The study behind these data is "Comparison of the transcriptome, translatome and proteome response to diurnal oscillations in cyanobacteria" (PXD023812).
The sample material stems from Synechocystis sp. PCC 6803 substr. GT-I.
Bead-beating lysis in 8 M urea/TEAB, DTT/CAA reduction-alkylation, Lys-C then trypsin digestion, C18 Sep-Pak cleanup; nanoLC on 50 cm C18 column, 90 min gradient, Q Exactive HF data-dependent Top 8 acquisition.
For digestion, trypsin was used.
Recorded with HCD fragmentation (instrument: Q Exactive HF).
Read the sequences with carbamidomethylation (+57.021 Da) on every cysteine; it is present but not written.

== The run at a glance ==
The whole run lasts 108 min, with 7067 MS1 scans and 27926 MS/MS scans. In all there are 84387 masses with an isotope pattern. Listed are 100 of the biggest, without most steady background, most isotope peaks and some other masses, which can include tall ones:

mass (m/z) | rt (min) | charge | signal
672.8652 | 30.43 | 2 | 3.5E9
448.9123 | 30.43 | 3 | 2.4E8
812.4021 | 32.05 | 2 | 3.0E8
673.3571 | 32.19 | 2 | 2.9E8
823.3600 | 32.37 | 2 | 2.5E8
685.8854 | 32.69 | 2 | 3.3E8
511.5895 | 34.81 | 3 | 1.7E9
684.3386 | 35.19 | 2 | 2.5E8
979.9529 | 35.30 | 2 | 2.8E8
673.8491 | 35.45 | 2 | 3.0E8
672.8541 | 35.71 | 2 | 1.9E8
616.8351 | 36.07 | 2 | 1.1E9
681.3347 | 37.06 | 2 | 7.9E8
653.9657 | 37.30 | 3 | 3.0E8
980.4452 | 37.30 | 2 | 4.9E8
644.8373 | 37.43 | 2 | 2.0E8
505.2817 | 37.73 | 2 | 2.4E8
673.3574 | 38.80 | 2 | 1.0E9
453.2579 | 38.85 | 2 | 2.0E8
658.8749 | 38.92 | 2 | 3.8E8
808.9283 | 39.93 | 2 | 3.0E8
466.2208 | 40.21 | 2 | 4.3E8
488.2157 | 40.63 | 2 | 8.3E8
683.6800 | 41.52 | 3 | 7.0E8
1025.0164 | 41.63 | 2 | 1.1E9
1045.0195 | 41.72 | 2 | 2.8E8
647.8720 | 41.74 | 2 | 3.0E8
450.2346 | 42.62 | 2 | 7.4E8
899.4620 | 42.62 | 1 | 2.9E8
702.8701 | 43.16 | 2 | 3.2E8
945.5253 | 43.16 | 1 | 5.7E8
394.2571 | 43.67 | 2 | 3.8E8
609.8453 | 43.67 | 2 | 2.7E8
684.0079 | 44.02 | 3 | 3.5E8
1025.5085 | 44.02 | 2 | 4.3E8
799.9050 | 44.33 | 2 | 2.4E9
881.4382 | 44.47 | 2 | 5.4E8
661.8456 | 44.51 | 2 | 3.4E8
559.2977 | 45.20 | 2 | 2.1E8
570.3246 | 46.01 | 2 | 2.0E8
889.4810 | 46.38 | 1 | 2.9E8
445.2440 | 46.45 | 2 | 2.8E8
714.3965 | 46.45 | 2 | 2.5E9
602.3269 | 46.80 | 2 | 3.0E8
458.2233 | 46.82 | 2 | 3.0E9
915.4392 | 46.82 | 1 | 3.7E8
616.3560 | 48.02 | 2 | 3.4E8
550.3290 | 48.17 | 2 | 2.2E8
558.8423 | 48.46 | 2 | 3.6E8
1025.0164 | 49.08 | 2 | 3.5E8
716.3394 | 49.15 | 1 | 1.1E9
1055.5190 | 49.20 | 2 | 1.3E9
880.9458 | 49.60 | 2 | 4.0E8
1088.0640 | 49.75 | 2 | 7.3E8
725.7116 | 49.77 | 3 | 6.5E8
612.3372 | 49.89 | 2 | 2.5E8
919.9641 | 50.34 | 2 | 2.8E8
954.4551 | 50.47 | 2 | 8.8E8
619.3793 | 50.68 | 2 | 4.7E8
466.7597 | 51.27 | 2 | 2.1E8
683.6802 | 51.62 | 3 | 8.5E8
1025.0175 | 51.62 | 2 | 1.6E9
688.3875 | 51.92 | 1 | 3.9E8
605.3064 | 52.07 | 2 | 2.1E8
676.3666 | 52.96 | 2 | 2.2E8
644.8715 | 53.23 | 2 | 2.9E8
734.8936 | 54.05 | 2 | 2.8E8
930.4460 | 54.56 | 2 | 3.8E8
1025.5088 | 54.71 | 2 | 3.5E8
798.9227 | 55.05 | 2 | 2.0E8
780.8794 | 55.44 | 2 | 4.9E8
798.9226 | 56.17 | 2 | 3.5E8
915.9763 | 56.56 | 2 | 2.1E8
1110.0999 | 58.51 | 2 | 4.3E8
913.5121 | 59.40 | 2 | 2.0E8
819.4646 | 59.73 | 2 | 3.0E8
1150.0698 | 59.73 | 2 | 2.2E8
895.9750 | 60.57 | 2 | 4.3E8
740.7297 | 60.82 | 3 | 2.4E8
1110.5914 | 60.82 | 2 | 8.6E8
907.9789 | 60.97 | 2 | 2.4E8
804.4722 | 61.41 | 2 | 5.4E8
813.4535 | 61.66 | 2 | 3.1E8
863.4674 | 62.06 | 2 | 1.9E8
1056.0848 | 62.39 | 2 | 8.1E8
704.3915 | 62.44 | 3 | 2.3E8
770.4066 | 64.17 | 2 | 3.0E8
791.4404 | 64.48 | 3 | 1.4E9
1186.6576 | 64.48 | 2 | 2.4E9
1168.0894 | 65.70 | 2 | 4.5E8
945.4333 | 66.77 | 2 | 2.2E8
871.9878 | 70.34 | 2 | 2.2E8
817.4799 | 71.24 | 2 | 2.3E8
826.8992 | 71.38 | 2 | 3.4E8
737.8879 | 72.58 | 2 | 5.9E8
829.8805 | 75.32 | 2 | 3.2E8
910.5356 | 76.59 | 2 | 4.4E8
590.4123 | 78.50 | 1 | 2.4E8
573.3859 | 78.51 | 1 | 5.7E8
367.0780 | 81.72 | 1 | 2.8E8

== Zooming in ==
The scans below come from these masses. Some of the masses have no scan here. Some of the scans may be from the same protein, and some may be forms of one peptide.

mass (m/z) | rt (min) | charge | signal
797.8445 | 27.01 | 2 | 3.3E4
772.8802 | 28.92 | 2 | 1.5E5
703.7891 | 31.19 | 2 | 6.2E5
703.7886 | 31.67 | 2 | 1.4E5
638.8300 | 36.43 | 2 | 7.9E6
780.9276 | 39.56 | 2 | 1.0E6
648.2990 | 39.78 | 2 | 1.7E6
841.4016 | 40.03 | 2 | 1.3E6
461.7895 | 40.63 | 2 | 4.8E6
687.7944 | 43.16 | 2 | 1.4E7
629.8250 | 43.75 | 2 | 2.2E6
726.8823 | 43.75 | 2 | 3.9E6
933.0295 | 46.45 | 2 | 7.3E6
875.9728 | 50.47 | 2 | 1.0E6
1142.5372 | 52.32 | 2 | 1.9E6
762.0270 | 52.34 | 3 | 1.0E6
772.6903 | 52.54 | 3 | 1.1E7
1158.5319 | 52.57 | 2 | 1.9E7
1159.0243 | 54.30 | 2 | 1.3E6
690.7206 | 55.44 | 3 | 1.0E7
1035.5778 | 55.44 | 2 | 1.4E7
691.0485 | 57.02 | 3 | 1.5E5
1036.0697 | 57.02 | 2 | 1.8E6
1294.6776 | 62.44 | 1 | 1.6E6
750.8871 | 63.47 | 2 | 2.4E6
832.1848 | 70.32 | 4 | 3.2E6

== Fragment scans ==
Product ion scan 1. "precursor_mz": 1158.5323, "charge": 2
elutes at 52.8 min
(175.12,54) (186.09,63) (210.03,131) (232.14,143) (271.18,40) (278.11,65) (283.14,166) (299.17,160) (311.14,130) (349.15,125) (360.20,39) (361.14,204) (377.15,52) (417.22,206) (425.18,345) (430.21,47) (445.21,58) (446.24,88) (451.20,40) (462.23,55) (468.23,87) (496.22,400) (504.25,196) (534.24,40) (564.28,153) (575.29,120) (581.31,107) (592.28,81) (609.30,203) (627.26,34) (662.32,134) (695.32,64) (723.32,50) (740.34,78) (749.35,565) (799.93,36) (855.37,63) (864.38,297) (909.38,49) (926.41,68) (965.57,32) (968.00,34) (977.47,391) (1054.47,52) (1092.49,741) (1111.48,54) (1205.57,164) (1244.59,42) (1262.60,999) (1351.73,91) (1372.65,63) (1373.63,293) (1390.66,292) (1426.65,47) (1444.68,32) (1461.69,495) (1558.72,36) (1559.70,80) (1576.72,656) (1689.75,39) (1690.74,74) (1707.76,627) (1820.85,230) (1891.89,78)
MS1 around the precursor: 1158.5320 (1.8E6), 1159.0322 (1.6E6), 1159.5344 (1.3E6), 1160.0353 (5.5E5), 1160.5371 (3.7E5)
Possible identities:
  FYNALMDAQGIDLDSSASGQGR: high, 99%
Source protein: Sll0822 protein (sll0822, Q55432)
Annotation:
y1 175.12
int. NA 186.09
y2 232.14
int. YN 278.11
a2 283.14
int. NAL 299.17
b2 311.14
int. YNA 349.15
y3 360.20
y4 417.22
b3 425.18
int. NALM 430.21
int. YNAL 462.23
a4 468.23
b4 496.22
y5 504.25
y6 575.29
a5 581.31
b5-NH3 592.28
b5 609.30
y7 662.32
b6-NH3 723.32
b6 740.34
y8 749.35
b7 855.37
y9 864.38
b8-NH3 909.38
b8 926.41
y10 977.47
b9 1054.47
y11 1092.49
b10 1111.48
y12 1205.57
y13-H2O 1244.59
y13 1262.60
y14-H2O 1372.65
y14-NH3 1373.63
y14 1390.66
y15-NH3 1444.68
y15 1461.69
y16-H2O 1558.72
y16-NH3 1559.70
y16 1576.72
y17-H2O 1689.75
y17-NH3 1690.74
y17 1707.76
y18 1820.85
y19 1891.89

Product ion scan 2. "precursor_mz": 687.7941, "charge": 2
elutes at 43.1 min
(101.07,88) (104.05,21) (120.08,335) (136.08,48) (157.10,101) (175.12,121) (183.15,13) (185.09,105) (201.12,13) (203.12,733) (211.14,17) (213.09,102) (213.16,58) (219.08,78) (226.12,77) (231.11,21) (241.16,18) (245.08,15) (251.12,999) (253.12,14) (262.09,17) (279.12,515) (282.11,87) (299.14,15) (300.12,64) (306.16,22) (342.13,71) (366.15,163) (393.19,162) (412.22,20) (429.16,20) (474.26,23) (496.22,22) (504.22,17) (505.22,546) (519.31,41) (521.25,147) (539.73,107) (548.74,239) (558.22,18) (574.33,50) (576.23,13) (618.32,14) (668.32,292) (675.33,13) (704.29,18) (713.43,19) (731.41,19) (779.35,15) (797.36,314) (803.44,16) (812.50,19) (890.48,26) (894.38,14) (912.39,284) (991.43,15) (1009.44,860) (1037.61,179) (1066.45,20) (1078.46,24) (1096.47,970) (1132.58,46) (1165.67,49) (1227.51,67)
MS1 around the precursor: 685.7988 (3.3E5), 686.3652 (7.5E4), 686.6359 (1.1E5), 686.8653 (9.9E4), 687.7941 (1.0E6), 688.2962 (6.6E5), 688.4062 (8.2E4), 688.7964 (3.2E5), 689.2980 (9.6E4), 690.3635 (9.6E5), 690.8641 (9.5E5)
Possible identities:
  FMSPDEFQSMR: high, 99%
Source protein: Carboxyl-terminal-processing protease (prc, P73458)
Annotation:
imm Q 101.07
imm M 104.05
imm F 120.08
int. SP-CO 157.10
y1 175.12
int. SP 185.09
int. PD 213.09
int. MS 219.08
int. DE 245.08
a2 251.12
b2 279.12
int. SPD-H2O 282.11
int. SPD 300.12
y2 306.16
int. PDE 342.13
b3 366.15
y3 393.19
int. SPDE 429.16
y8-H2O^2 496.22
y4-NH3 504.22
y8^2 505.22
y4 521.25
y9-H2O^2 539.73
y9^2 548.74
y5 668.32
int. PDEFQS 704.29
y6-H2O 779.35
y6 797.36
y7-H2O 894.38
y7 912.39
y8-H2O 991.43
y8 1009.44
y9-H2O 1078.46
y9 1096.47
y10 1227.51

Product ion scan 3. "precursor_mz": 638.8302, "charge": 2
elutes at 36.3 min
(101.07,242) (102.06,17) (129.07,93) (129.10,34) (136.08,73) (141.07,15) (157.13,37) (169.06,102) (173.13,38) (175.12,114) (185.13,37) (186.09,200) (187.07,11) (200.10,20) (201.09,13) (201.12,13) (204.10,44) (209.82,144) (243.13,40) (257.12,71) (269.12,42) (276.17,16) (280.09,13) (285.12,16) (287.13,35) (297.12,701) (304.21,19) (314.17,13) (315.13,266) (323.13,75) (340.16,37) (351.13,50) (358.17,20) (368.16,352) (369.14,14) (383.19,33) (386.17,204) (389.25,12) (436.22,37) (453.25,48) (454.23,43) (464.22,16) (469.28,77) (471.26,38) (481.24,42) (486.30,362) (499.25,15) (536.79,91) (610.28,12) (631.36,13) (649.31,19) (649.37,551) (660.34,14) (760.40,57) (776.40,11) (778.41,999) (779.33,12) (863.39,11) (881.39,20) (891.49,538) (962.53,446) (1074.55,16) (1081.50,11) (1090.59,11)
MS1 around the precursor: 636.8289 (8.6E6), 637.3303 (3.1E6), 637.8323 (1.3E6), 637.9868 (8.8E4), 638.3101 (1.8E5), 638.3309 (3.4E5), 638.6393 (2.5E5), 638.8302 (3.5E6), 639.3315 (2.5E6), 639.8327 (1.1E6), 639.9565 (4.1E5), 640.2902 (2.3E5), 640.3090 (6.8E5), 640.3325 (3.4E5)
Possible identities:
  EGQAIEYPLTR: high, 99%
Source protein: Carboxyl-terminal-processing protease (prc, P73458)
Annotation:
imm Q 101.07
a1 102.06
imm Y 136.08
int. AI-CO 157.13
b2-H2O 169.06
y1 175.12
int. AI 185.13
int. GQ 186.09
b2 187.07
int. QA 200.10
int. IE 243.13
int. GQA 257.12
y2 276.17
a3 287.13
b3-H2O 297.12
int. AIE 314.17
b3 315.13
a4 358.17
b4-H2O 368.16
b4-NH3 369.14
b4 386.17
y3 389.25
y4-NH3 469.28
a5 471.26
b5-H2O 481.24
y4 486.30
b5 499.25
y9-H2O^2 536.79
b6-H2O 610.28
y5-H2O 631.36
y5 649.37
y6-H2O 760.40
y6 778.41
y7 891.49
y8 962.53
y9 1090.59

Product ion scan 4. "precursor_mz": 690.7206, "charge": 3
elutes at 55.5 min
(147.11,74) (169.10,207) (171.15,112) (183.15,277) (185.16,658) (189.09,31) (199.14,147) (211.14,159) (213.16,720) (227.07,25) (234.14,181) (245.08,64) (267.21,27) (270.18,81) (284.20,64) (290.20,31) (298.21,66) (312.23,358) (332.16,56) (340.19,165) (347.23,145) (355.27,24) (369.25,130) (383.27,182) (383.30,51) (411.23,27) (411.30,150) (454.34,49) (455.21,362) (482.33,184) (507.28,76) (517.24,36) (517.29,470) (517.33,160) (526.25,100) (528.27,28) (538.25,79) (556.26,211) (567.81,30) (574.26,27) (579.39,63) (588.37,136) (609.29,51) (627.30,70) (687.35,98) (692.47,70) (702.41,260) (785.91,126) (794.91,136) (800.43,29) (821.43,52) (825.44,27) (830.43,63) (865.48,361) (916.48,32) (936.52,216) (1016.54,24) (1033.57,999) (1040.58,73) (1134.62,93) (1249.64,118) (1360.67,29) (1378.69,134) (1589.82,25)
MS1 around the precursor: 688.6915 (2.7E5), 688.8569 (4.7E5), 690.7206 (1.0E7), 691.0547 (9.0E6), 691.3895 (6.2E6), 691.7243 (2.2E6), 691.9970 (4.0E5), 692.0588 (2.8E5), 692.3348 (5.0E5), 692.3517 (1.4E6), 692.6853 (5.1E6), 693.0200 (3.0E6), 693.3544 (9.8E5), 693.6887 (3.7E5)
Possible identities:
  IVVVAPIEDTPAYNAGILSK: high, 99%
Source protein: Carboxyl-terminal-processing protease (prc, P73458)
Annotation:
y1 147.11
int. AP 169.10
int. VV-CO 171.15
int. PI-CO 183.15
a2 185.16
int. VV 199.14
int. PI 211.14
b2 213.16
int. ED-H2O 227.07
y2 234.14
int. ED 245.08
int. VVA 270.18
int. GIL 284.20
int. VVV 298.21
b3 312.23
int. PAY 332.16
int. PIE 340.19
y3 347.23
int. VVVA 369.25
a4 383.30
int. APIE 411.23
b4 411.30
a5 454.34
int. PIED 455.21
b5 482.33
int. PAYNA 517.24
y10^2 517.29
y5 517.33
int. PIEDT 556.26
y11^2 567.81
int. PAYNAG 574.26
b6 579.39
y6 588.37
b7 692.47
y7 702.41
y15-H2O^2 785.91
y15^2 794.91
y16-H2O^2 821.43
y16^2 830.43
y8 865.48
y9 936.52
y10-NH3 1016.54
y10 1033.57
y12 1249.64
y13-H2O 1360.67
y13 1378.69

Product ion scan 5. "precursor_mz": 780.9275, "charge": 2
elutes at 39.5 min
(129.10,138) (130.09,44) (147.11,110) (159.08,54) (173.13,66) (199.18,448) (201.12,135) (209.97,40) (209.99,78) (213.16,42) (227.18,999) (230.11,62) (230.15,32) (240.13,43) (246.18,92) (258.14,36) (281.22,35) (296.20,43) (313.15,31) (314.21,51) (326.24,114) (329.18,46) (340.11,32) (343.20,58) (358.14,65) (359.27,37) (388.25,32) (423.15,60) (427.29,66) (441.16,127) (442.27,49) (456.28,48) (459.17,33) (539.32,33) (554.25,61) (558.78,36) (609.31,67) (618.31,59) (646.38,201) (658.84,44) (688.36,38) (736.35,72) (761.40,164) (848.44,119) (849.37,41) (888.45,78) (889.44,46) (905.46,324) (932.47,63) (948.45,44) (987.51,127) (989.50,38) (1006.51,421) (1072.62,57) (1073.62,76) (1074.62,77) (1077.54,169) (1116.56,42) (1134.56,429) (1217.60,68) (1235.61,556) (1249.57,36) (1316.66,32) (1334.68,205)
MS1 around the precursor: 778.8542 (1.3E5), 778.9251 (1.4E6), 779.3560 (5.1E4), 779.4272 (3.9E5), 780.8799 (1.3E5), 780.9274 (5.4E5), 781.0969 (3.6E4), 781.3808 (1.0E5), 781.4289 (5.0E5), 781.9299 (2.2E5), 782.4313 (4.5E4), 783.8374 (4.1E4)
Possible identities:
  ILVTGATGSN(+0.98)GTEIVK: high, 99%
Source protein: Slr0317 protein (slr0317, Q55924)
Annotation:
y1-H2O 129.10
y1-NH3 130.09
y1 147.11
int. TG 159.08
int. VT-CO 173.13
a2 199.18
int. VT 201.12
int. LV 213.16
b2 227.18
int. TGA 230.11
int. VTG-H2O 240.13
y2 246.18
int. VTG 258.14
int. LVT-H2O 296.20
int. LVT 314.21
b3 326.24
int. VTGA 329.18
y3 359.27
b4 427.29
y12-H2O^2 558.78
y13-H2O^2 609.31
y13^2 618.31
y6 646.38
y14-H2O^2 658.84
y7 761.40
y8 848.44
y9 905.46
y10 1006.51
y11 1077.54
y12-H2O 1116.56
y12 1134.56
y13-H2O 1217.60
y13 1235.61
y14-H2O 1316.66
y14 1334.68

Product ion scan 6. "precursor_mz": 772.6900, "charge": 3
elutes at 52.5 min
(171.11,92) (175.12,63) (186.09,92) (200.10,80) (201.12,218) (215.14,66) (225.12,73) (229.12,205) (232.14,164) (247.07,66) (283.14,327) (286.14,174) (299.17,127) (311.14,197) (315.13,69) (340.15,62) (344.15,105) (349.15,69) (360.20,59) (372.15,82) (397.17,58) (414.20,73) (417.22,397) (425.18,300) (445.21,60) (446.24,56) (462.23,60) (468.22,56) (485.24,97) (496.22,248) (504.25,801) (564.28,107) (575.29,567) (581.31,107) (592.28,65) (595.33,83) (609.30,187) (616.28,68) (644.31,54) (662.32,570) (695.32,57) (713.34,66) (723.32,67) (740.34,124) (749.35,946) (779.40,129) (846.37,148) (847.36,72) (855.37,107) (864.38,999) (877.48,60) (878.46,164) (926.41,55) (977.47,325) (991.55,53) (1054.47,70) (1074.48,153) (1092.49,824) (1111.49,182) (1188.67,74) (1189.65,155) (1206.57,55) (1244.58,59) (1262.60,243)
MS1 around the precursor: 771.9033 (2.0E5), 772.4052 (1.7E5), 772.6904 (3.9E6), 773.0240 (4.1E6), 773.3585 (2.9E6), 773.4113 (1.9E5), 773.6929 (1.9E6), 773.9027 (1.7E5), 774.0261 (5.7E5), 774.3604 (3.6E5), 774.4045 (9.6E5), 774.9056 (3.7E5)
Same neutral mass as scan 1, at another charge and at about the same time. Shared peaks include scan 1's y5, y6, y7, y8, y9, y10, y11 and y13.
Possible identities:
  FYNALMDAQGIDLDSSASGQGR: high, 99%
Source protein: Sll0822 protein (sll0822, Q55432)
Annotation:
int. GI 171.11
y1 175.12
int. NA 186.09
int. AQ 200.10
int. ID-CO 201.12
int. ID 229.12
y2 232.14
int. MD 247.07
a2 283.14
int. GID 286.14
int. NAL 299.17
b2 311.14
int. DAQ 315.13
int. DLD 344.15
int. YNA 349.15
y3 360.20
int. DAQG 372.15
int. QGID 414.20
y4 417.22
b3 425.18
int. YNAL 462.23
a4 468.22
b4 496.22
y5 504.25
y6 575.29
a5 581.31
b5-NH3 592.28
b5 609.30
y7-H2O 644.31
y7 662.32
b6-NH3 723.32
b6 740.34
y8 749.35
y9-H2O 846.37
b7 855.37
y9 864.38
b8 926.41
y10 977.47
b9 1054.47
y11-H2O 1074.48
y11 1092.49
b10 1111.49
y13-H2O 1244.58
y13 1262.60

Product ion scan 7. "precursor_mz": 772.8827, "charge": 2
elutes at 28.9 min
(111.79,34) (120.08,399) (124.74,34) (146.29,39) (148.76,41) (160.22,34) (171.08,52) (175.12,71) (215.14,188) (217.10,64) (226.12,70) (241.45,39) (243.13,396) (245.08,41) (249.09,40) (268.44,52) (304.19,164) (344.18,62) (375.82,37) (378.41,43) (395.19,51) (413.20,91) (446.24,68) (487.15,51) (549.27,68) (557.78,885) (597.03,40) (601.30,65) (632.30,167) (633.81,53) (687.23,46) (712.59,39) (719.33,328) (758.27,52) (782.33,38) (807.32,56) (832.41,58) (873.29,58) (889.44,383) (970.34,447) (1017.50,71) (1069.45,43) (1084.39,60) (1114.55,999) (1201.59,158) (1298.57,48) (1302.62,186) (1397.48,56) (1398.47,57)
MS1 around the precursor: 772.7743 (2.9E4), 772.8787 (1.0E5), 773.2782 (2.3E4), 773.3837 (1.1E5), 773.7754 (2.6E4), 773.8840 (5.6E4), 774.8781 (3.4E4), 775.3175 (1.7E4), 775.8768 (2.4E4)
Possible identities:
  LETSPQGLSGEEAAR: high, 99%
Source protein: Zinc exporter (ziaA, P73273)
Annotation:
y1 175.12
a2 215.14
int. PQ 226.12
b2 243.13
b3 344.18
b4-H2O 413.20
y4 446.24
y11-NH3^2 549.27
y11^2 557.78
y12^2 601.30
y6 632.30
y7 719.33
y8 832.41
y9 889.44
y10 1017.50
y11 1114.55
y12 1201.59
y13 1302.62

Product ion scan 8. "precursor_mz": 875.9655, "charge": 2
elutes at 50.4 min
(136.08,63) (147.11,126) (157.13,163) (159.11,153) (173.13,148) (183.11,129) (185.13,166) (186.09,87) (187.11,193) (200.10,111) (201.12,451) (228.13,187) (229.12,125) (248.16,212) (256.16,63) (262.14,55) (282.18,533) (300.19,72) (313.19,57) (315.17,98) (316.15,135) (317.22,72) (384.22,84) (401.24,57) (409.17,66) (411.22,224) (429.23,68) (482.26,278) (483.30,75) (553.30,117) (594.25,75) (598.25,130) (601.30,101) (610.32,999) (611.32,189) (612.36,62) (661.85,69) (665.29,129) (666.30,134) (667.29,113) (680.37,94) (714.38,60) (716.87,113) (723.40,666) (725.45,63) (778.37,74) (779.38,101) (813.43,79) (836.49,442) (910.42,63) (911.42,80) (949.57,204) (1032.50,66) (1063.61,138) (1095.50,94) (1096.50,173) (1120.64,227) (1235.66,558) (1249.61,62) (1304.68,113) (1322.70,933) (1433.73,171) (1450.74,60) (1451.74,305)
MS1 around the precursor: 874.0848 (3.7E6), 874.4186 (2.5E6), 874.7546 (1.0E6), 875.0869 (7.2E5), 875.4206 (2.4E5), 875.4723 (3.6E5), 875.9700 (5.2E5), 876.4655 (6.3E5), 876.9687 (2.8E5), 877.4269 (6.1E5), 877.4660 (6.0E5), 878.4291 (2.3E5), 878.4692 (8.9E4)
Possible identities:
  ISVQ(+0.98)SN(+0.98)GNLLIGAAYTK: high, 99%
Source protein: Sll0822 protein (sll0822, Q55432)
Annotation:
imm Y 136.08
y1 147.11
int. SV-CO 159.11
a2 173.13
b2-H2O 183.11
int. SV 187.11
int. GAA 200.10
b2 201.12
int. NL 228.13
int. VQ(+0.98) 229.12
y2 248.16
b3-H2O 282.18
b3 300.19
int. IGAA 313.19
int. SVQ(+0.98) 316.15
a4 401.24
y3 411.22
b4 429.23
y4 482.26
y5 553.30
y6 610.32
y13^2 661.85
y7 723.40
y8 836.49
y9 949.57
y10 1063.61
y11 1120.64
y12 1235.66
y13-H2O 1304.68
y13 1322.70
y14-H2O 1433.73
y14 1451.74

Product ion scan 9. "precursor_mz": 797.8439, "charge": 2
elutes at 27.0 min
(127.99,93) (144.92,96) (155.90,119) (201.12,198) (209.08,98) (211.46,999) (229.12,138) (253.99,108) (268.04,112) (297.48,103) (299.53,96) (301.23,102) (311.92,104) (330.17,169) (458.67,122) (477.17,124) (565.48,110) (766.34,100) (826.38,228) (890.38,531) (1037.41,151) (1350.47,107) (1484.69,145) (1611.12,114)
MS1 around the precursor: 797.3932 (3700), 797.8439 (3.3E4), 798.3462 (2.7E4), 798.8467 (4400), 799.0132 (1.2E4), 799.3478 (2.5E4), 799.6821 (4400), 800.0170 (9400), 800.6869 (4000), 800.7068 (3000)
Possible identities:
  SLEVEM(+15.99)PGGM(+15.99)GDGQR: fairly high, 90%
Source protein: Chaperone protein DnaJ 2 (dnaJ2, P73097)
Annotation:
b2 201.12
b3 330.17
y9-CH4SO 826.38
y9 890.38
y10 1037.41

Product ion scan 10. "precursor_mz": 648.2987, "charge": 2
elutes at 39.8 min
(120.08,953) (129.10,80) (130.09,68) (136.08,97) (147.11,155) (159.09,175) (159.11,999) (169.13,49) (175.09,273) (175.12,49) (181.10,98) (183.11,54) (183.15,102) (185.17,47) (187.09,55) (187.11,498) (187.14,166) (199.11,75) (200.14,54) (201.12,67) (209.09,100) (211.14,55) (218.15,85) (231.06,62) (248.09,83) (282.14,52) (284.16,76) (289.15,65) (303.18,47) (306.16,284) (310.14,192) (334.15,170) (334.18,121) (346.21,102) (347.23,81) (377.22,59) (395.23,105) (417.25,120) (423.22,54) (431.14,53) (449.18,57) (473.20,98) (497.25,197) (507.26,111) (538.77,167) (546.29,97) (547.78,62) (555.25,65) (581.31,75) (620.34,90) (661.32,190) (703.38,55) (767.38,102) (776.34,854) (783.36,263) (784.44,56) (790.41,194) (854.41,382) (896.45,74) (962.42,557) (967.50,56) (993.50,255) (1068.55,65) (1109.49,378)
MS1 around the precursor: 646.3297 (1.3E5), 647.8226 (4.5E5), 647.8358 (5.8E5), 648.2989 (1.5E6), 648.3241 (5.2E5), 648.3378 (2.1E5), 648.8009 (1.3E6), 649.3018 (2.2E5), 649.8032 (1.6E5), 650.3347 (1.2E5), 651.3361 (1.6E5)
Possible identities:
  SVFWDDEAQAK: high, 99%
Source protein: Fructokinase (cscK, P73521)
Annotation:
imm F 120.08
y1-H2O 129.10
y1-NH3 130.09
y1 147.11
imm W 159.09
a2 159.11
b2 187.11
y2-H2O 200.14
y2-NH3 201.12
y2 218.15
int. DD 231.06
int. FW-CO 306.16
int. FW 334.15
b3 334.18
y3 346.21
y4 417.25
int. DDEA 431.14
int. FWD 449.18
y8-NH3^2 473.20
y5 546.29
y9^2 555.25
y6 661.32
y7 776.34
y8 962.42
y9 1109.49

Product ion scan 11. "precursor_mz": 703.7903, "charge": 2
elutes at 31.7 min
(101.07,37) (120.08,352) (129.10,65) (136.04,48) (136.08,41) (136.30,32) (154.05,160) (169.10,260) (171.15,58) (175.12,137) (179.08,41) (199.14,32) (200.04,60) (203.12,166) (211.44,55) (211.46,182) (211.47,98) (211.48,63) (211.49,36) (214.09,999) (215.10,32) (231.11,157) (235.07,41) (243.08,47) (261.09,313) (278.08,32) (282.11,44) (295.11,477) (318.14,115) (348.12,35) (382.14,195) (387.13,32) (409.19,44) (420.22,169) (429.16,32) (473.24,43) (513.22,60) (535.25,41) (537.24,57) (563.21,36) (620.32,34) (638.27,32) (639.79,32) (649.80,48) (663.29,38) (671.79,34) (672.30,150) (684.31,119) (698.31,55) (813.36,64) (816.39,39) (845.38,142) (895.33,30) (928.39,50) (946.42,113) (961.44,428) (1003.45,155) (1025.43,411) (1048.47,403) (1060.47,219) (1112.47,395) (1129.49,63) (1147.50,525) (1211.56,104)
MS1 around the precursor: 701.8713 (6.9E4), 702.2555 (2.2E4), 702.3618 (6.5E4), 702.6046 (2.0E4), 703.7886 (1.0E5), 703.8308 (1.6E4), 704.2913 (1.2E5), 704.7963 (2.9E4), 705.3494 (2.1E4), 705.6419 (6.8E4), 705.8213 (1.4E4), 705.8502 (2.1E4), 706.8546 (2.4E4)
Possible identities:
  FM(+15.99)SPDEFQSM(+15.99)R: high, 99%
Source protein: Carboxyl-terminal-processing protease (prc, P73458)
Annotation:
imm Q 101.07
imm F 120.08
y1 175.12
b2-CH4SO 231.11
b2 295.11
b3-CH4SO 318.14
b3 382.14
y3 409.19
int. SPDE 429.16
y4-CH4SO 473.24
y8^2 513.22
y4 537.24
y5-CH4SO 620.32
precursor-CH4SO^2 671.79
y5 684.31
y6 813.36
y7 928.39
y8-CH4SO 961.44
y8 1025.43
y9-CH4SO 1048.47
y9 1112.47

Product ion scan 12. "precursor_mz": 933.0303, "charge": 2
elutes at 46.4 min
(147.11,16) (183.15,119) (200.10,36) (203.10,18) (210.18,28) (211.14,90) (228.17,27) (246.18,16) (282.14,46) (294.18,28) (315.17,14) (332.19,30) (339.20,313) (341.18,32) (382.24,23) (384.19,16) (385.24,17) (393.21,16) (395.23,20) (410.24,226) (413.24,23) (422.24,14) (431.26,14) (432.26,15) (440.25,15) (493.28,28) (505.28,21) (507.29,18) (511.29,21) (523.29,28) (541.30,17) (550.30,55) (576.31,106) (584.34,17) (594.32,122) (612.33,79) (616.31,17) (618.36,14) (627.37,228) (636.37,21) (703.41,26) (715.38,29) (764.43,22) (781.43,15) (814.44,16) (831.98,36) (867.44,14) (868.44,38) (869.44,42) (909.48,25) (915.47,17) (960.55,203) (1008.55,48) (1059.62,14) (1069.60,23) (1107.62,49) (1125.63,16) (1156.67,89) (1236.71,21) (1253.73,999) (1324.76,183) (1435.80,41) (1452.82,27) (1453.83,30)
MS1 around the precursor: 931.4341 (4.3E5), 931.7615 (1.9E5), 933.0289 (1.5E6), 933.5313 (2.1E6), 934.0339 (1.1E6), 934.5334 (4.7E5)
Possible identities:
  TTPIQAPPVPVQYQVVK: high, 99%
Source protein: Slr0708 protein (slr0708, Q55972)
Annotation:
y1 147.11
int. PI-CO 183.15
int. QA 200.10
b2 203.10
int. PI 211.14
y2-H2O 228.17
y2 246.18
b3-H2O 282.14
int. PPV 294.18
int. PIQ 339.20
a4 385.24
b4-H2O 395.23
int. PIQA 410.24
b4 413.24
int. TPIQ 440.25
int. PIQAP 507.29
b5-H2O 523.29
b5 541.30
a6 584.34
b6-H2O 594.32
b6 612.33
int. PVQYQ 616.31
int. PPVPVQ 618.36
y11^2 627.37
y5 636.37
int. PVQYQV 715.38
y6 764.43
y15^2 831.98
y8 960.55
y9 1059.62
y10 1156.67
y11-NH3 1236.71
y11 1253.73
y12 1324.76
y13-NH3 1435.80
y13 1452.82
y13 isotope 1453.83

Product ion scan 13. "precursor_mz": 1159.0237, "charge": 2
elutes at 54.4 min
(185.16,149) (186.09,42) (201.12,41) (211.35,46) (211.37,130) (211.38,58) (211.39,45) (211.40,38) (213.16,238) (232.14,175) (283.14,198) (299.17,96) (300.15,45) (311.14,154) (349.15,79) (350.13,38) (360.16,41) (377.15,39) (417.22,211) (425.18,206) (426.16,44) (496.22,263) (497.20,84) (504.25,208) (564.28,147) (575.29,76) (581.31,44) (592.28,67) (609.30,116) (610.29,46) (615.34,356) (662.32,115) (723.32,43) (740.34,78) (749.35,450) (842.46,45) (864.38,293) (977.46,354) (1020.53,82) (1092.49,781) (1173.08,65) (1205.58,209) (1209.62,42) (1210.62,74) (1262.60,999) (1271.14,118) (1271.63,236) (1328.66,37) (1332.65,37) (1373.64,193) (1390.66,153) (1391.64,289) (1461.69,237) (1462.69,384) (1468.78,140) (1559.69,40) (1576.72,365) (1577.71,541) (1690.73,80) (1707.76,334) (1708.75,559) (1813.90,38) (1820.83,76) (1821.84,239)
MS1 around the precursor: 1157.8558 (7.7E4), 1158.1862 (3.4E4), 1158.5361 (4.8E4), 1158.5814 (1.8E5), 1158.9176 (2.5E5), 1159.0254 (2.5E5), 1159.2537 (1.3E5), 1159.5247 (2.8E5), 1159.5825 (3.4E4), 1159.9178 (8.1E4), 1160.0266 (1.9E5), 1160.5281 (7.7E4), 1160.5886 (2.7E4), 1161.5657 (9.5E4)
Against scan 1, the neutral mass is about 0.98 Da heavier. Recurring here: that scan's y6, y7, y8, y9, y10, y11, y12 and y13. Shifted by that mass: scan 1's y14 to 1391.64, y15 to 1462.69, y16 to 1577.71, y17 to 1708.75, y18 to 1821.84.
Possible identities:
  FYNALMDAQ(+0.98)GIDLDSSASGQGR: low, 60%
  FYN(+0.98)ALMDAQGIDLDSSASGQGR: very low, 30%
Source protein: Sll0822 protein (sll0822, Q55432)
Annotation (best match):
int. NA 186.09
y2 232.14
a2 283.14
int. NAL 299.17
int. Q(+0.98)GI 300.15
b2 311.14
int. YNA 349.15
int. LMD 360.16
y4 417.22
b3 425.18
b4 496.22
y5 504.25
y6 575.29
a5 581.31
b5-NH3 592.28
b5 609.30
y7 662.32
b6-NH3 723.32
b6 740.34
y8 749.35
y9 864.38
y10 977.46
y11 1092.49
y12 1205.58
y13 1262.60
y14-H2O 1373.64
y14 1391.64
y15 1462.69
y16-H2O 1559.69
y16 1577.71
y17-H2O 1690.73
y17 1708.75
y18 1821.84

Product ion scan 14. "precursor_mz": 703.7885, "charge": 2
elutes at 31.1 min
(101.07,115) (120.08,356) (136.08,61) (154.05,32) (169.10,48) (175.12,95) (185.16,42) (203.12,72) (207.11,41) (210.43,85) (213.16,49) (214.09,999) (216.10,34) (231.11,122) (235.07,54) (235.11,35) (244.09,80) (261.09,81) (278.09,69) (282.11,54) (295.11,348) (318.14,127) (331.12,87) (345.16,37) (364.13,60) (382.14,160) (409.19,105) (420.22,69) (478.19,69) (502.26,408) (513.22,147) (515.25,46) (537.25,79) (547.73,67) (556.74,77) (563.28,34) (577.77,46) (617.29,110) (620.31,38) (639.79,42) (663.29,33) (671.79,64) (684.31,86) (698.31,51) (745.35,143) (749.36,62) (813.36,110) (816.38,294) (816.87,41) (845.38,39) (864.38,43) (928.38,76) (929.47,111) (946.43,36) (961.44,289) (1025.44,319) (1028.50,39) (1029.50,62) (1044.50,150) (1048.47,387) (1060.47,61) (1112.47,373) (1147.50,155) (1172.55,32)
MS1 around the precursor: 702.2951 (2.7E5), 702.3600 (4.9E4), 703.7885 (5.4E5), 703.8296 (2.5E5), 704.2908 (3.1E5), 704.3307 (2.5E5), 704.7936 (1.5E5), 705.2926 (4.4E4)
The same precursor as scan 11. Recurring here: that scan's y3, y4, y5, y6, y7, y8, y8^2 and y9.
Possible identities:
  FM(+15.99)SPDEFQSM(+15.99)R: high, 99%
Source protein: Carboxyl-terminal-processing protease (prc, P73458)
Annotation:
imm Q 101.07
imm F 120.08
y1 175.12
b2-CH4SO 231.11
b2 295.11
b3-CH4SO 318.14
b3-H2O 364.13
b3 382.14
y3 409.19
y8^2 513.22
y4 537.25
y9-H2O^2 547.73
y9^2 556.74
y5-CH4SO 620.31
precursor-CH4SO^2 671.79
y5 684.31
y6-CH4SO 749.36
y6 813.36
y7-CH4SO 864.38
y7 928.38
y8-CH4SO 961.44
y8 1025.44
y9-CH4SO 1048.47
y9 1112.47

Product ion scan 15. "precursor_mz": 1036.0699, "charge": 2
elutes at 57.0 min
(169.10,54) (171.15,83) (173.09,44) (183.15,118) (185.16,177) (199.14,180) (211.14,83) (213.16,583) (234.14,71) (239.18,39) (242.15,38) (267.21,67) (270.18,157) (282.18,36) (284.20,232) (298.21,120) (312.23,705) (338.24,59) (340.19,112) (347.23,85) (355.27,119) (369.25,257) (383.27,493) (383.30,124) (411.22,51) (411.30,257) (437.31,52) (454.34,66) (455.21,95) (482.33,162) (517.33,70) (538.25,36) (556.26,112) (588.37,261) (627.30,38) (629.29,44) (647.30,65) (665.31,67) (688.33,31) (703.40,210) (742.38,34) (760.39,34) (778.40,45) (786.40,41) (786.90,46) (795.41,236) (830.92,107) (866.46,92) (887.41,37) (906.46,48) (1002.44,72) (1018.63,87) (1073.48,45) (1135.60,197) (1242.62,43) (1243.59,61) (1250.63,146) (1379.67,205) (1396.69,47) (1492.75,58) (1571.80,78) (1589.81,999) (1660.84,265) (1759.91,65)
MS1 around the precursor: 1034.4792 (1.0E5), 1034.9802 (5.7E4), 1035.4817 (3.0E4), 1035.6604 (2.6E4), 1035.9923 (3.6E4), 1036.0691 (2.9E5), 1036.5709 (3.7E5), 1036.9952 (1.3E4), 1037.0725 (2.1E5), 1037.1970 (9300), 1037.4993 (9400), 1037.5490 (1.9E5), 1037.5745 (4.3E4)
Relative to scan 4, the neutral mass is about 0.99 Da heavier. Shared peaks include scan 4's b2, b3, b4, b5, y2, y3, y5 and y6. Moved by the same mass, divided by the ion's charge: scan 4's y7 to 703.40, y8 to 866.46, y12 to 1250.63, y13 to 1379.67, y15^2 to 795.41.
Possible identities:
  IVVVAPIEDTPAYN(+0.98)AGILSK: high, 99%
Source protein: Carboxyl-terminal-processing protease (prc, P73458)
Annotation:
int. AP 169.10
int. VV-CO 171.15
int. PI-CO 183.15
a2 185.16
int. VV 199.14
int. PI 211.14
b2 213.16
y2 234.14
int. AGI 242.15
int. VVA 270.18
int. API 282.18
int. GIL 284.20
int. VVV 298.21
b3 312.23
int. PIE 340.19
y3 347.23
int. VVVA 369.25
a4 383.30
int. APIE 411.22
b4 411.30
a5 454.34
int. PIED 455.21
b5 482.33
y5 517.33
int. PIEDT 556.26
y6 588.37
y7 703.40
y15-H2O^2 786.40
y15-H2O^2 isotope 786.90
y15^2 795.41
y16^2 830.92
y8 866.46
y11 1135.60
y12 1250.63
y13 1379.67
y14 1492.75
y15-H2O 1571.80
y15 1589.81
y16 1660.84
y17 1759.91

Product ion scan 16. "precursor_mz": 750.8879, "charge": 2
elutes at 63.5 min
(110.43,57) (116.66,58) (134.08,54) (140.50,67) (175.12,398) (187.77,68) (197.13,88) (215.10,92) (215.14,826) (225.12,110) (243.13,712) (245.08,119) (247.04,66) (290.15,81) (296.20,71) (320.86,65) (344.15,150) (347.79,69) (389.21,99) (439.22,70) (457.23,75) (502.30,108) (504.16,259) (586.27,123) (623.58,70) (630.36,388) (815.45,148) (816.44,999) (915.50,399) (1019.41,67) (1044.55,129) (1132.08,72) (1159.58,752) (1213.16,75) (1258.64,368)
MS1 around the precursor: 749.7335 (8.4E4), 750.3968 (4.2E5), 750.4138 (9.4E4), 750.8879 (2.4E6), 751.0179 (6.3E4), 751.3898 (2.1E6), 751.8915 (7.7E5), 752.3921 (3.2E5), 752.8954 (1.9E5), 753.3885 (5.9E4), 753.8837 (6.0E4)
Possible identities:
  ELVDEVWQIVN(+0.98)R: high, 99%
Source protein: Carboxyl-terminal-processing protease (prc, P73458)
Annotation:
y1 175.12
int. VD 215.10
a2 215.14
b2-H2O 225.12
b2 243.13
int. DE 245.08
y2 290.15
int. VDE 344.15
y3 389.21
b4-H2O 439.22
b4 457.23
y4 502.30
b5 586.27
y5 630.36
y6 816.44
y7 915.50
y8 1044.55
y9 1159.58
y10 1258.64

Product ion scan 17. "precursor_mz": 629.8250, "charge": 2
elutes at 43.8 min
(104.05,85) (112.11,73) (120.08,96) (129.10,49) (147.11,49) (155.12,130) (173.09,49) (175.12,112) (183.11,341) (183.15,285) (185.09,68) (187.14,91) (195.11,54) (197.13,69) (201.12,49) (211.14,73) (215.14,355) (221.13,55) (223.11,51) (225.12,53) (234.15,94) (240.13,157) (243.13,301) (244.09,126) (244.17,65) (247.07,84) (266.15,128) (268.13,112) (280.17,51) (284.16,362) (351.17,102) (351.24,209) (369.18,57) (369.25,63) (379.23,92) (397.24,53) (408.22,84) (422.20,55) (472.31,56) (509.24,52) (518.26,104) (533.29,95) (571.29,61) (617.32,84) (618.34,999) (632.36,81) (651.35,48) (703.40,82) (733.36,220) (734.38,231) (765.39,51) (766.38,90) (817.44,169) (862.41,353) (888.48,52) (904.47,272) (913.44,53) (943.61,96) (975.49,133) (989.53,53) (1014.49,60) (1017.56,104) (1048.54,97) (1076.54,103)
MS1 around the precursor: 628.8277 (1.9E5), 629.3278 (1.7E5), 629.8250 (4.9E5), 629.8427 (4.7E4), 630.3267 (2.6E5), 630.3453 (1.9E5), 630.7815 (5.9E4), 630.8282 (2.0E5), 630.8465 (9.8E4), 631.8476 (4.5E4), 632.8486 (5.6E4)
Possible identities:
  (+26.02)-VGTLEDPQFAR: fairly high, 85%
Source protein: Carboxyl-terminal-processing protease (prc, P73458)
Annotation:
imm F 120.08
a2 155.12
y1 175.12
b2 183.11
b3-H2O 266.15
b3 284.16
a4 369.25
b4-H2O 379.23
b4 397.24
y5 618.34
y6 733.36
y7 862.41
y8 975.49
y9 1076.54

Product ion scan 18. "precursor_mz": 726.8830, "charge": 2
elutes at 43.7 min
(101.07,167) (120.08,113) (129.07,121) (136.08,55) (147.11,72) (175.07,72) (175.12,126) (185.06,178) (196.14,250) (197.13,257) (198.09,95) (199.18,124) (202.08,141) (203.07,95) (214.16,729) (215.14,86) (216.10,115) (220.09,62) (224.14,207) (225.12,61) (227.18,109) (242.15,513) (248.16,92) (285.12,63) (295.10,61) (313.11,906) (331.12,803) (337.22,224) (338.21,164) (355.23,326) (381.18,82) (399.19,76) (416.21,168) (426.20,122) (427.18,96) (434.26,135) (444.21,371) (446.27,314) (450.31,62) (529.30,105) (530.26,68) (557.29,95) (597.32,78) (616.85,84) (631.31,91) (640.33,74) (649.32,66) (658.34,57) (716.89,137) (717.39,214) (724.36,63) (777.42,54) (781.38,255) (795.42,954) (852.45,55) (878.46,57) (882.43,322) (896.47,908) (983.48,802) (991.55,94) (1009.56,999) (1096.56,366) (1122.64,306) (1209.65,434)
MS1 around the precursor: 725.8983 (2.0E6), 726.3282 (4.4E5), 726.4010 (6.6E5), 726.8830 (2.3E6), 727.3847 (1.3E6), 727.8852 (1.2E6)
Possible identities:
  N(+0.98)SQILTPTYSVTK: fairly high, 95%
Source protein: Membrane protein insertase YidC (yidC, P74155)
Annotation:
imm Q 101.07
imm Y 136.08
y1 147.11
a2 175.07
b2-H2O 185.06
int. LT-H2O 197.13
int. SQ-H2O 198.09
int. IL-CO 199.18
b2 203.07
int. QI-CO 214.16
int. LT 215.14
int. SQ 216.10
int. IL 227.18
int. QI 242.15
y2 248.16
b3-H2O 313.11
b3 331.12
int. QIL 355.23
a4 416.21
b4-H2O 426.20
b4-NH3 427.18
y4 434.26
b4 444.21
a5 529.30
b5 557.29
y5 597.32
y11-H2O^2 616.85
b6-H2O 640.33
int. PTYSVT 649.32
b6 658.34
y7-H2O 777.42
y7 795.42
y8-H2O 878.46
y8 896.47
y9-H2O 991.55
y9 1009.56
y10 1122.64

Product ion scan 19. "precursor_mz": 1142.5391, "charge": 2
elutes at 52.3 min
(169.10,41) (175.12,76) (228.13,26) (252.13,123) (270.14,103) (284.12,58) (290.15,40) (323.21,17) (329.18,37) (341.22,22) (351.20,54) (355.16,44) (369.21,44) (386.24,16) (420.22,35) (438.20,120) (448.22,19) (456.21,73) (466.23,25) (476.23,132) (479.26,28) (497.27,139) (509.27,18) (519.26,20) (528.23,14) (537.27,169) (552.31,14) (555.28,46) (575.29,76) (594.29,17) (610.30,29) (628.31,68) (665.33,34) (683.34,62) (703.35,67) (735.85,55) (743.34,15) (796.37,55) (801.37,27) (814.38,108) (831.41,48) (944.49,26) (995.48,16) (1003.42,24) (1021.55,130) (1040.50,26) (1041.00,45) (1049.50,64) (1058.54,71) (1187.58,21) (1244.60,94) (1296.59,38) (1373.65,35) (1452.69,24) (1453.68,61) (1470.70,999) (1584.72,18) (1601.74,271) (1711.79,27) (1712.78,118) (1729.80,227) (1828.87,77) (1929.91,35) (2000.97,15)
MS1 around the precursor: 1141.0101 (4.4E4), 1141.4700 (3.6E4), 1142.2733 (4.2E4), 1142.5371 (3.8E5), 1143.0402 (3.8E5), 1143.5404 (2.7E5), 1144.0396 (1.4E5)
Possible identities:
  DAPATVQMPEGENLQQVWDR: high, 99%
Source protein: Phosphoglycerate mutase (gpmB, P72649)
Annotation:
int. AP 169.10
y1 175.12
int. VQ 228.13
int. PAT-H2O 252.13
int. PAT 270.14
b3 284.12
y2 290.15
int. TVQ 329.18
b4 355.16
int. PATV 369.21
b5-H2O 438.20
b5 456.21
y3 476.23
int. PATVQ 497.27
b6-H2O 537.27
b6 555.28
y4 575.29
int. PATVQM 628.31
b7-H2O 665.33
b7 683.34
y5 703.35
y12^2 735.85
b8-H2O 796.37
y13^2 801.37
b8 814.38
y6 831.41
y7 944.49
y18-H2O^2 1040.50
y18-NH3^2 1041.00
y18^2 1049.50
y8 1058.54
y9 1187.58
y10 1244.60
y11 1373.65
y12-H2O 1452.69
y12 1470.70
y13-NH3 1584.72
y13 1601.74
y14-H2O 1711.79
y14-NH3 1712.78
y14 1729.80
y15 1828.87
y16 1929.91

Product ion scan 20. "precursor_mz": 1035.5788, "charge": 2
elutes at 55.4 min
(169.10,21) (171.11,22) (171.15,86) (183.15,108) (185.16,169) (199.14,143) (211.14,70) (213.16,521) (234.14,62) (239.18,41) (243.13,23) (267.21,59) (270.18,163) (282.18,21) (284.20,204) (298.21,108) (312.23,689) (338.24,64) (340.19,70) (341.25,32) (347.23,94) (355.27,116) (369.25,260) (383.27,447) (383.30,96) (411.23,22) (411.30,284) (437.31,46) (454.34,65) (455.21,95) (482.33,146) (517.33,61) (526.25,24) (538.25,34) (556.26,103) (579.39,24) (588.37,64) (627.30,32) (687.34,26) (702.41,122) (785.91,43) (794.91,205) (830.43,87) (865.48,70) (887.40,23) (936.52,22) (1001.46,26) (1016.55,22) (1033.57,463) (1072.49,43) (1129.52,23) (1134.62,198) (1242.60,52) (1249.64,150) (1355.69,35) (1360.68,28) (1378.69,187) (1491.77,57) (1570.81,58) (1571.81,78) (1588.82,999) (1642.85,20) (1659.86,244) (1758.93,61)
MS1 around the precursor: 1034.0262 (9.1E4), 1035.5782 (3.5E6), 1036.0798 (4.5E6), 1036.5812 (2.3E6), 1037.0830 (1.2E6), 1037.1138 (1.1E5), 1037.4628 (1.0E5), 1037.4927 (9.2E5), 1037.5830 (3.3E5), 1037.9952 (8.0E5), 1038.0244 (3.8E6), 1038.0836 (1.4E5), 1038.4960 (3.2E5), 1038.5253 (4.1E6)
Same neutral mass as scan 4, at another charge and at about the same time. Shared peaks include that scan's y7, y8, y9, y10, y12, y13, y15^2 and y16^2.
Possible identities:
  IVVVAPIEDTPAYNAGILSK: high, 99%
Source protein: Carboxyl-terminal-processing protease (prc, P73458)
Annotation:
int. AP 169.10
int. VA 171.11
int. VV-CO 171.15
int. PI-CO 183.15
a2 185.16
int. VV 199.14
int. PI 211.14
b2 213.16
y2 234.14
int. IE 243.13
int. VVA 270.18
int. API 282.18
int. GIL 284.20
int. VVV 298.21
b3 312.23
int. PIE 340.19
y3 347.23
int. VVVA 369.25
a4 383.30
b4 411.30
a5 454.34
int. PIED 455.21
b5 482.33
y5 517.33
int. PIEDT 556.26
b6 579.39
y6 588.37
y7 702.41
y15-H2O^2 785.91
y15^2 794.91
y16^2 830.43
y8 865.48
y9 936.52
y10-NH3 1016.55
y10 1033.57
y11 1134.62
y12 1249.64
y13-H2O 1360.68
y13 1378.69
y14 1491.77
y15-H2O 1570.81
y15-H2O isotope 1571.81
y15 1588.82
y16 1659.86
y17 1758.93

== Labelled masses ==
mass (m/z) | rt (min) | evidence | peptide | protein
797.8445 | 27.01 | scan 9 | SLEVEM(+15.99)PGGM(+15.99)GDGQR | dnaJ2
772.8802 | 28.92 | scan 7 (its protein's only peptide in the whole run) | LETSPQGLSGEEAAR | ziaA (rests on one peptide)
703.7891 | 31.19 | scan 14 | FM(+15.99)SPDEFQSM(+15.99)R | prc
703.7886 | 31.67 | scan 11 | FM(+15.99)SPDEFQSM(+15.99)R | prc
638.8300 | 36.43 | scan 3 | EGQAIEYPLTR | prc
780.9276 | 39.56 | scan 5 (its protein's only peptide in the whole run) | ILVTGATGSN(+0.98)GTEIVK | Slr0317 protein (Q55924) (rests on one peptide)
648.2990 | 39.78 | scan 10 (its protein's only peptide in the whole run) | SVFWDDEAQAK | cscK (rests on one peptide)
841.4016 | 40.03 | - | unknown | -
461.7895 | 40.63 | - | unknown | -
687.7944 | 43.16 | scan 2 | FMSPDEFQSMR | prc
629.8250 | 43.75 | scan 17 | (+26.02)-VGTLEDPQFAR | prc
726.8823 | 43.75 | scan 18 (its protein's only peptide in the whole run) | N(+0.98)SQILTPTYSVTK | yidC (rests on one peptide)
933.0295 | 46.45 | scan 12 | TTPIQAPPVPVQYQVVK | Slr0708 protein (Q55972)
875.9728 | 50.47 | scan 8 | ISVQ(+0.98)SN(+0.98)GNLLIGAAYTK | Sll0822 protein (Q55432)
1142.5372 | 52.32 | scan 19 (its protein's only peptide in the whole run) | DAPATVQMPEGENLQQVWDR | gpmB (rests on one peptide)
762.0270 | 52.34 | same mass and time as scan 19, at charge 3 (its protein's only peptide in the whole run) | DAPATVQMPEGENLQQVWDR | gpmB (rests on one peptide)
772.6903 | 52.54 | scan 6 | FYNALMDAQGIDLDSSASGQGR | Sll0822 protein (Q55432)
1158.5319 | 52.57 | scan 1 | FYNALMDAQGIDLDSSASGQGR | Sll0822 protein (Q55432)
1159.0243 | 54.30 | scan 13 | FYNALMDAQ(+0.98)GIDLDSSASGQGR (site uncertain) | Sll0822 protein (Q55432)
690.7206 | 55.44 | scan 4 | IVVVAPIEDTPAYNAGILSK | prc
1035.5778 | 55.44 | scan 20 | IVVVAPIEDTPAYNAGILSK | prc
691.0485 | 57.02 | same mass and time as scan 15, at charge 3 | IVVVAPIEDTPAYN(+0.98)AGILSK | prc
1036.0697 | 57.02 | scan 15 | IVVVAPIEDTPAYN(+0.98)AGILSK | prc
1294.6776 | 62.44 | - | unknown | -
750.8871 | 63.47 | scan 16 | ELVDEVWQIVN(+0.98)R | prc
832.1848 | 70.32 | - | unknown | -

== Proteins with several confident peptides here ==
- Scans 1, 6, 8 and 13: 2 peptides of Sll0822 protein (sll0822, Q55432). These scans cover residues 52-73 and 82-98 of its 129 residues.
- Scans 2, 3, 4, 11, 14, 15, 16, 17 and 20: 5 peptides of Carboxyl-terminal-processing protease (prc, P73458). These scans cover residues 42-53, 101-111, 134-153, 191-201 and 398-408 of its 423 residues.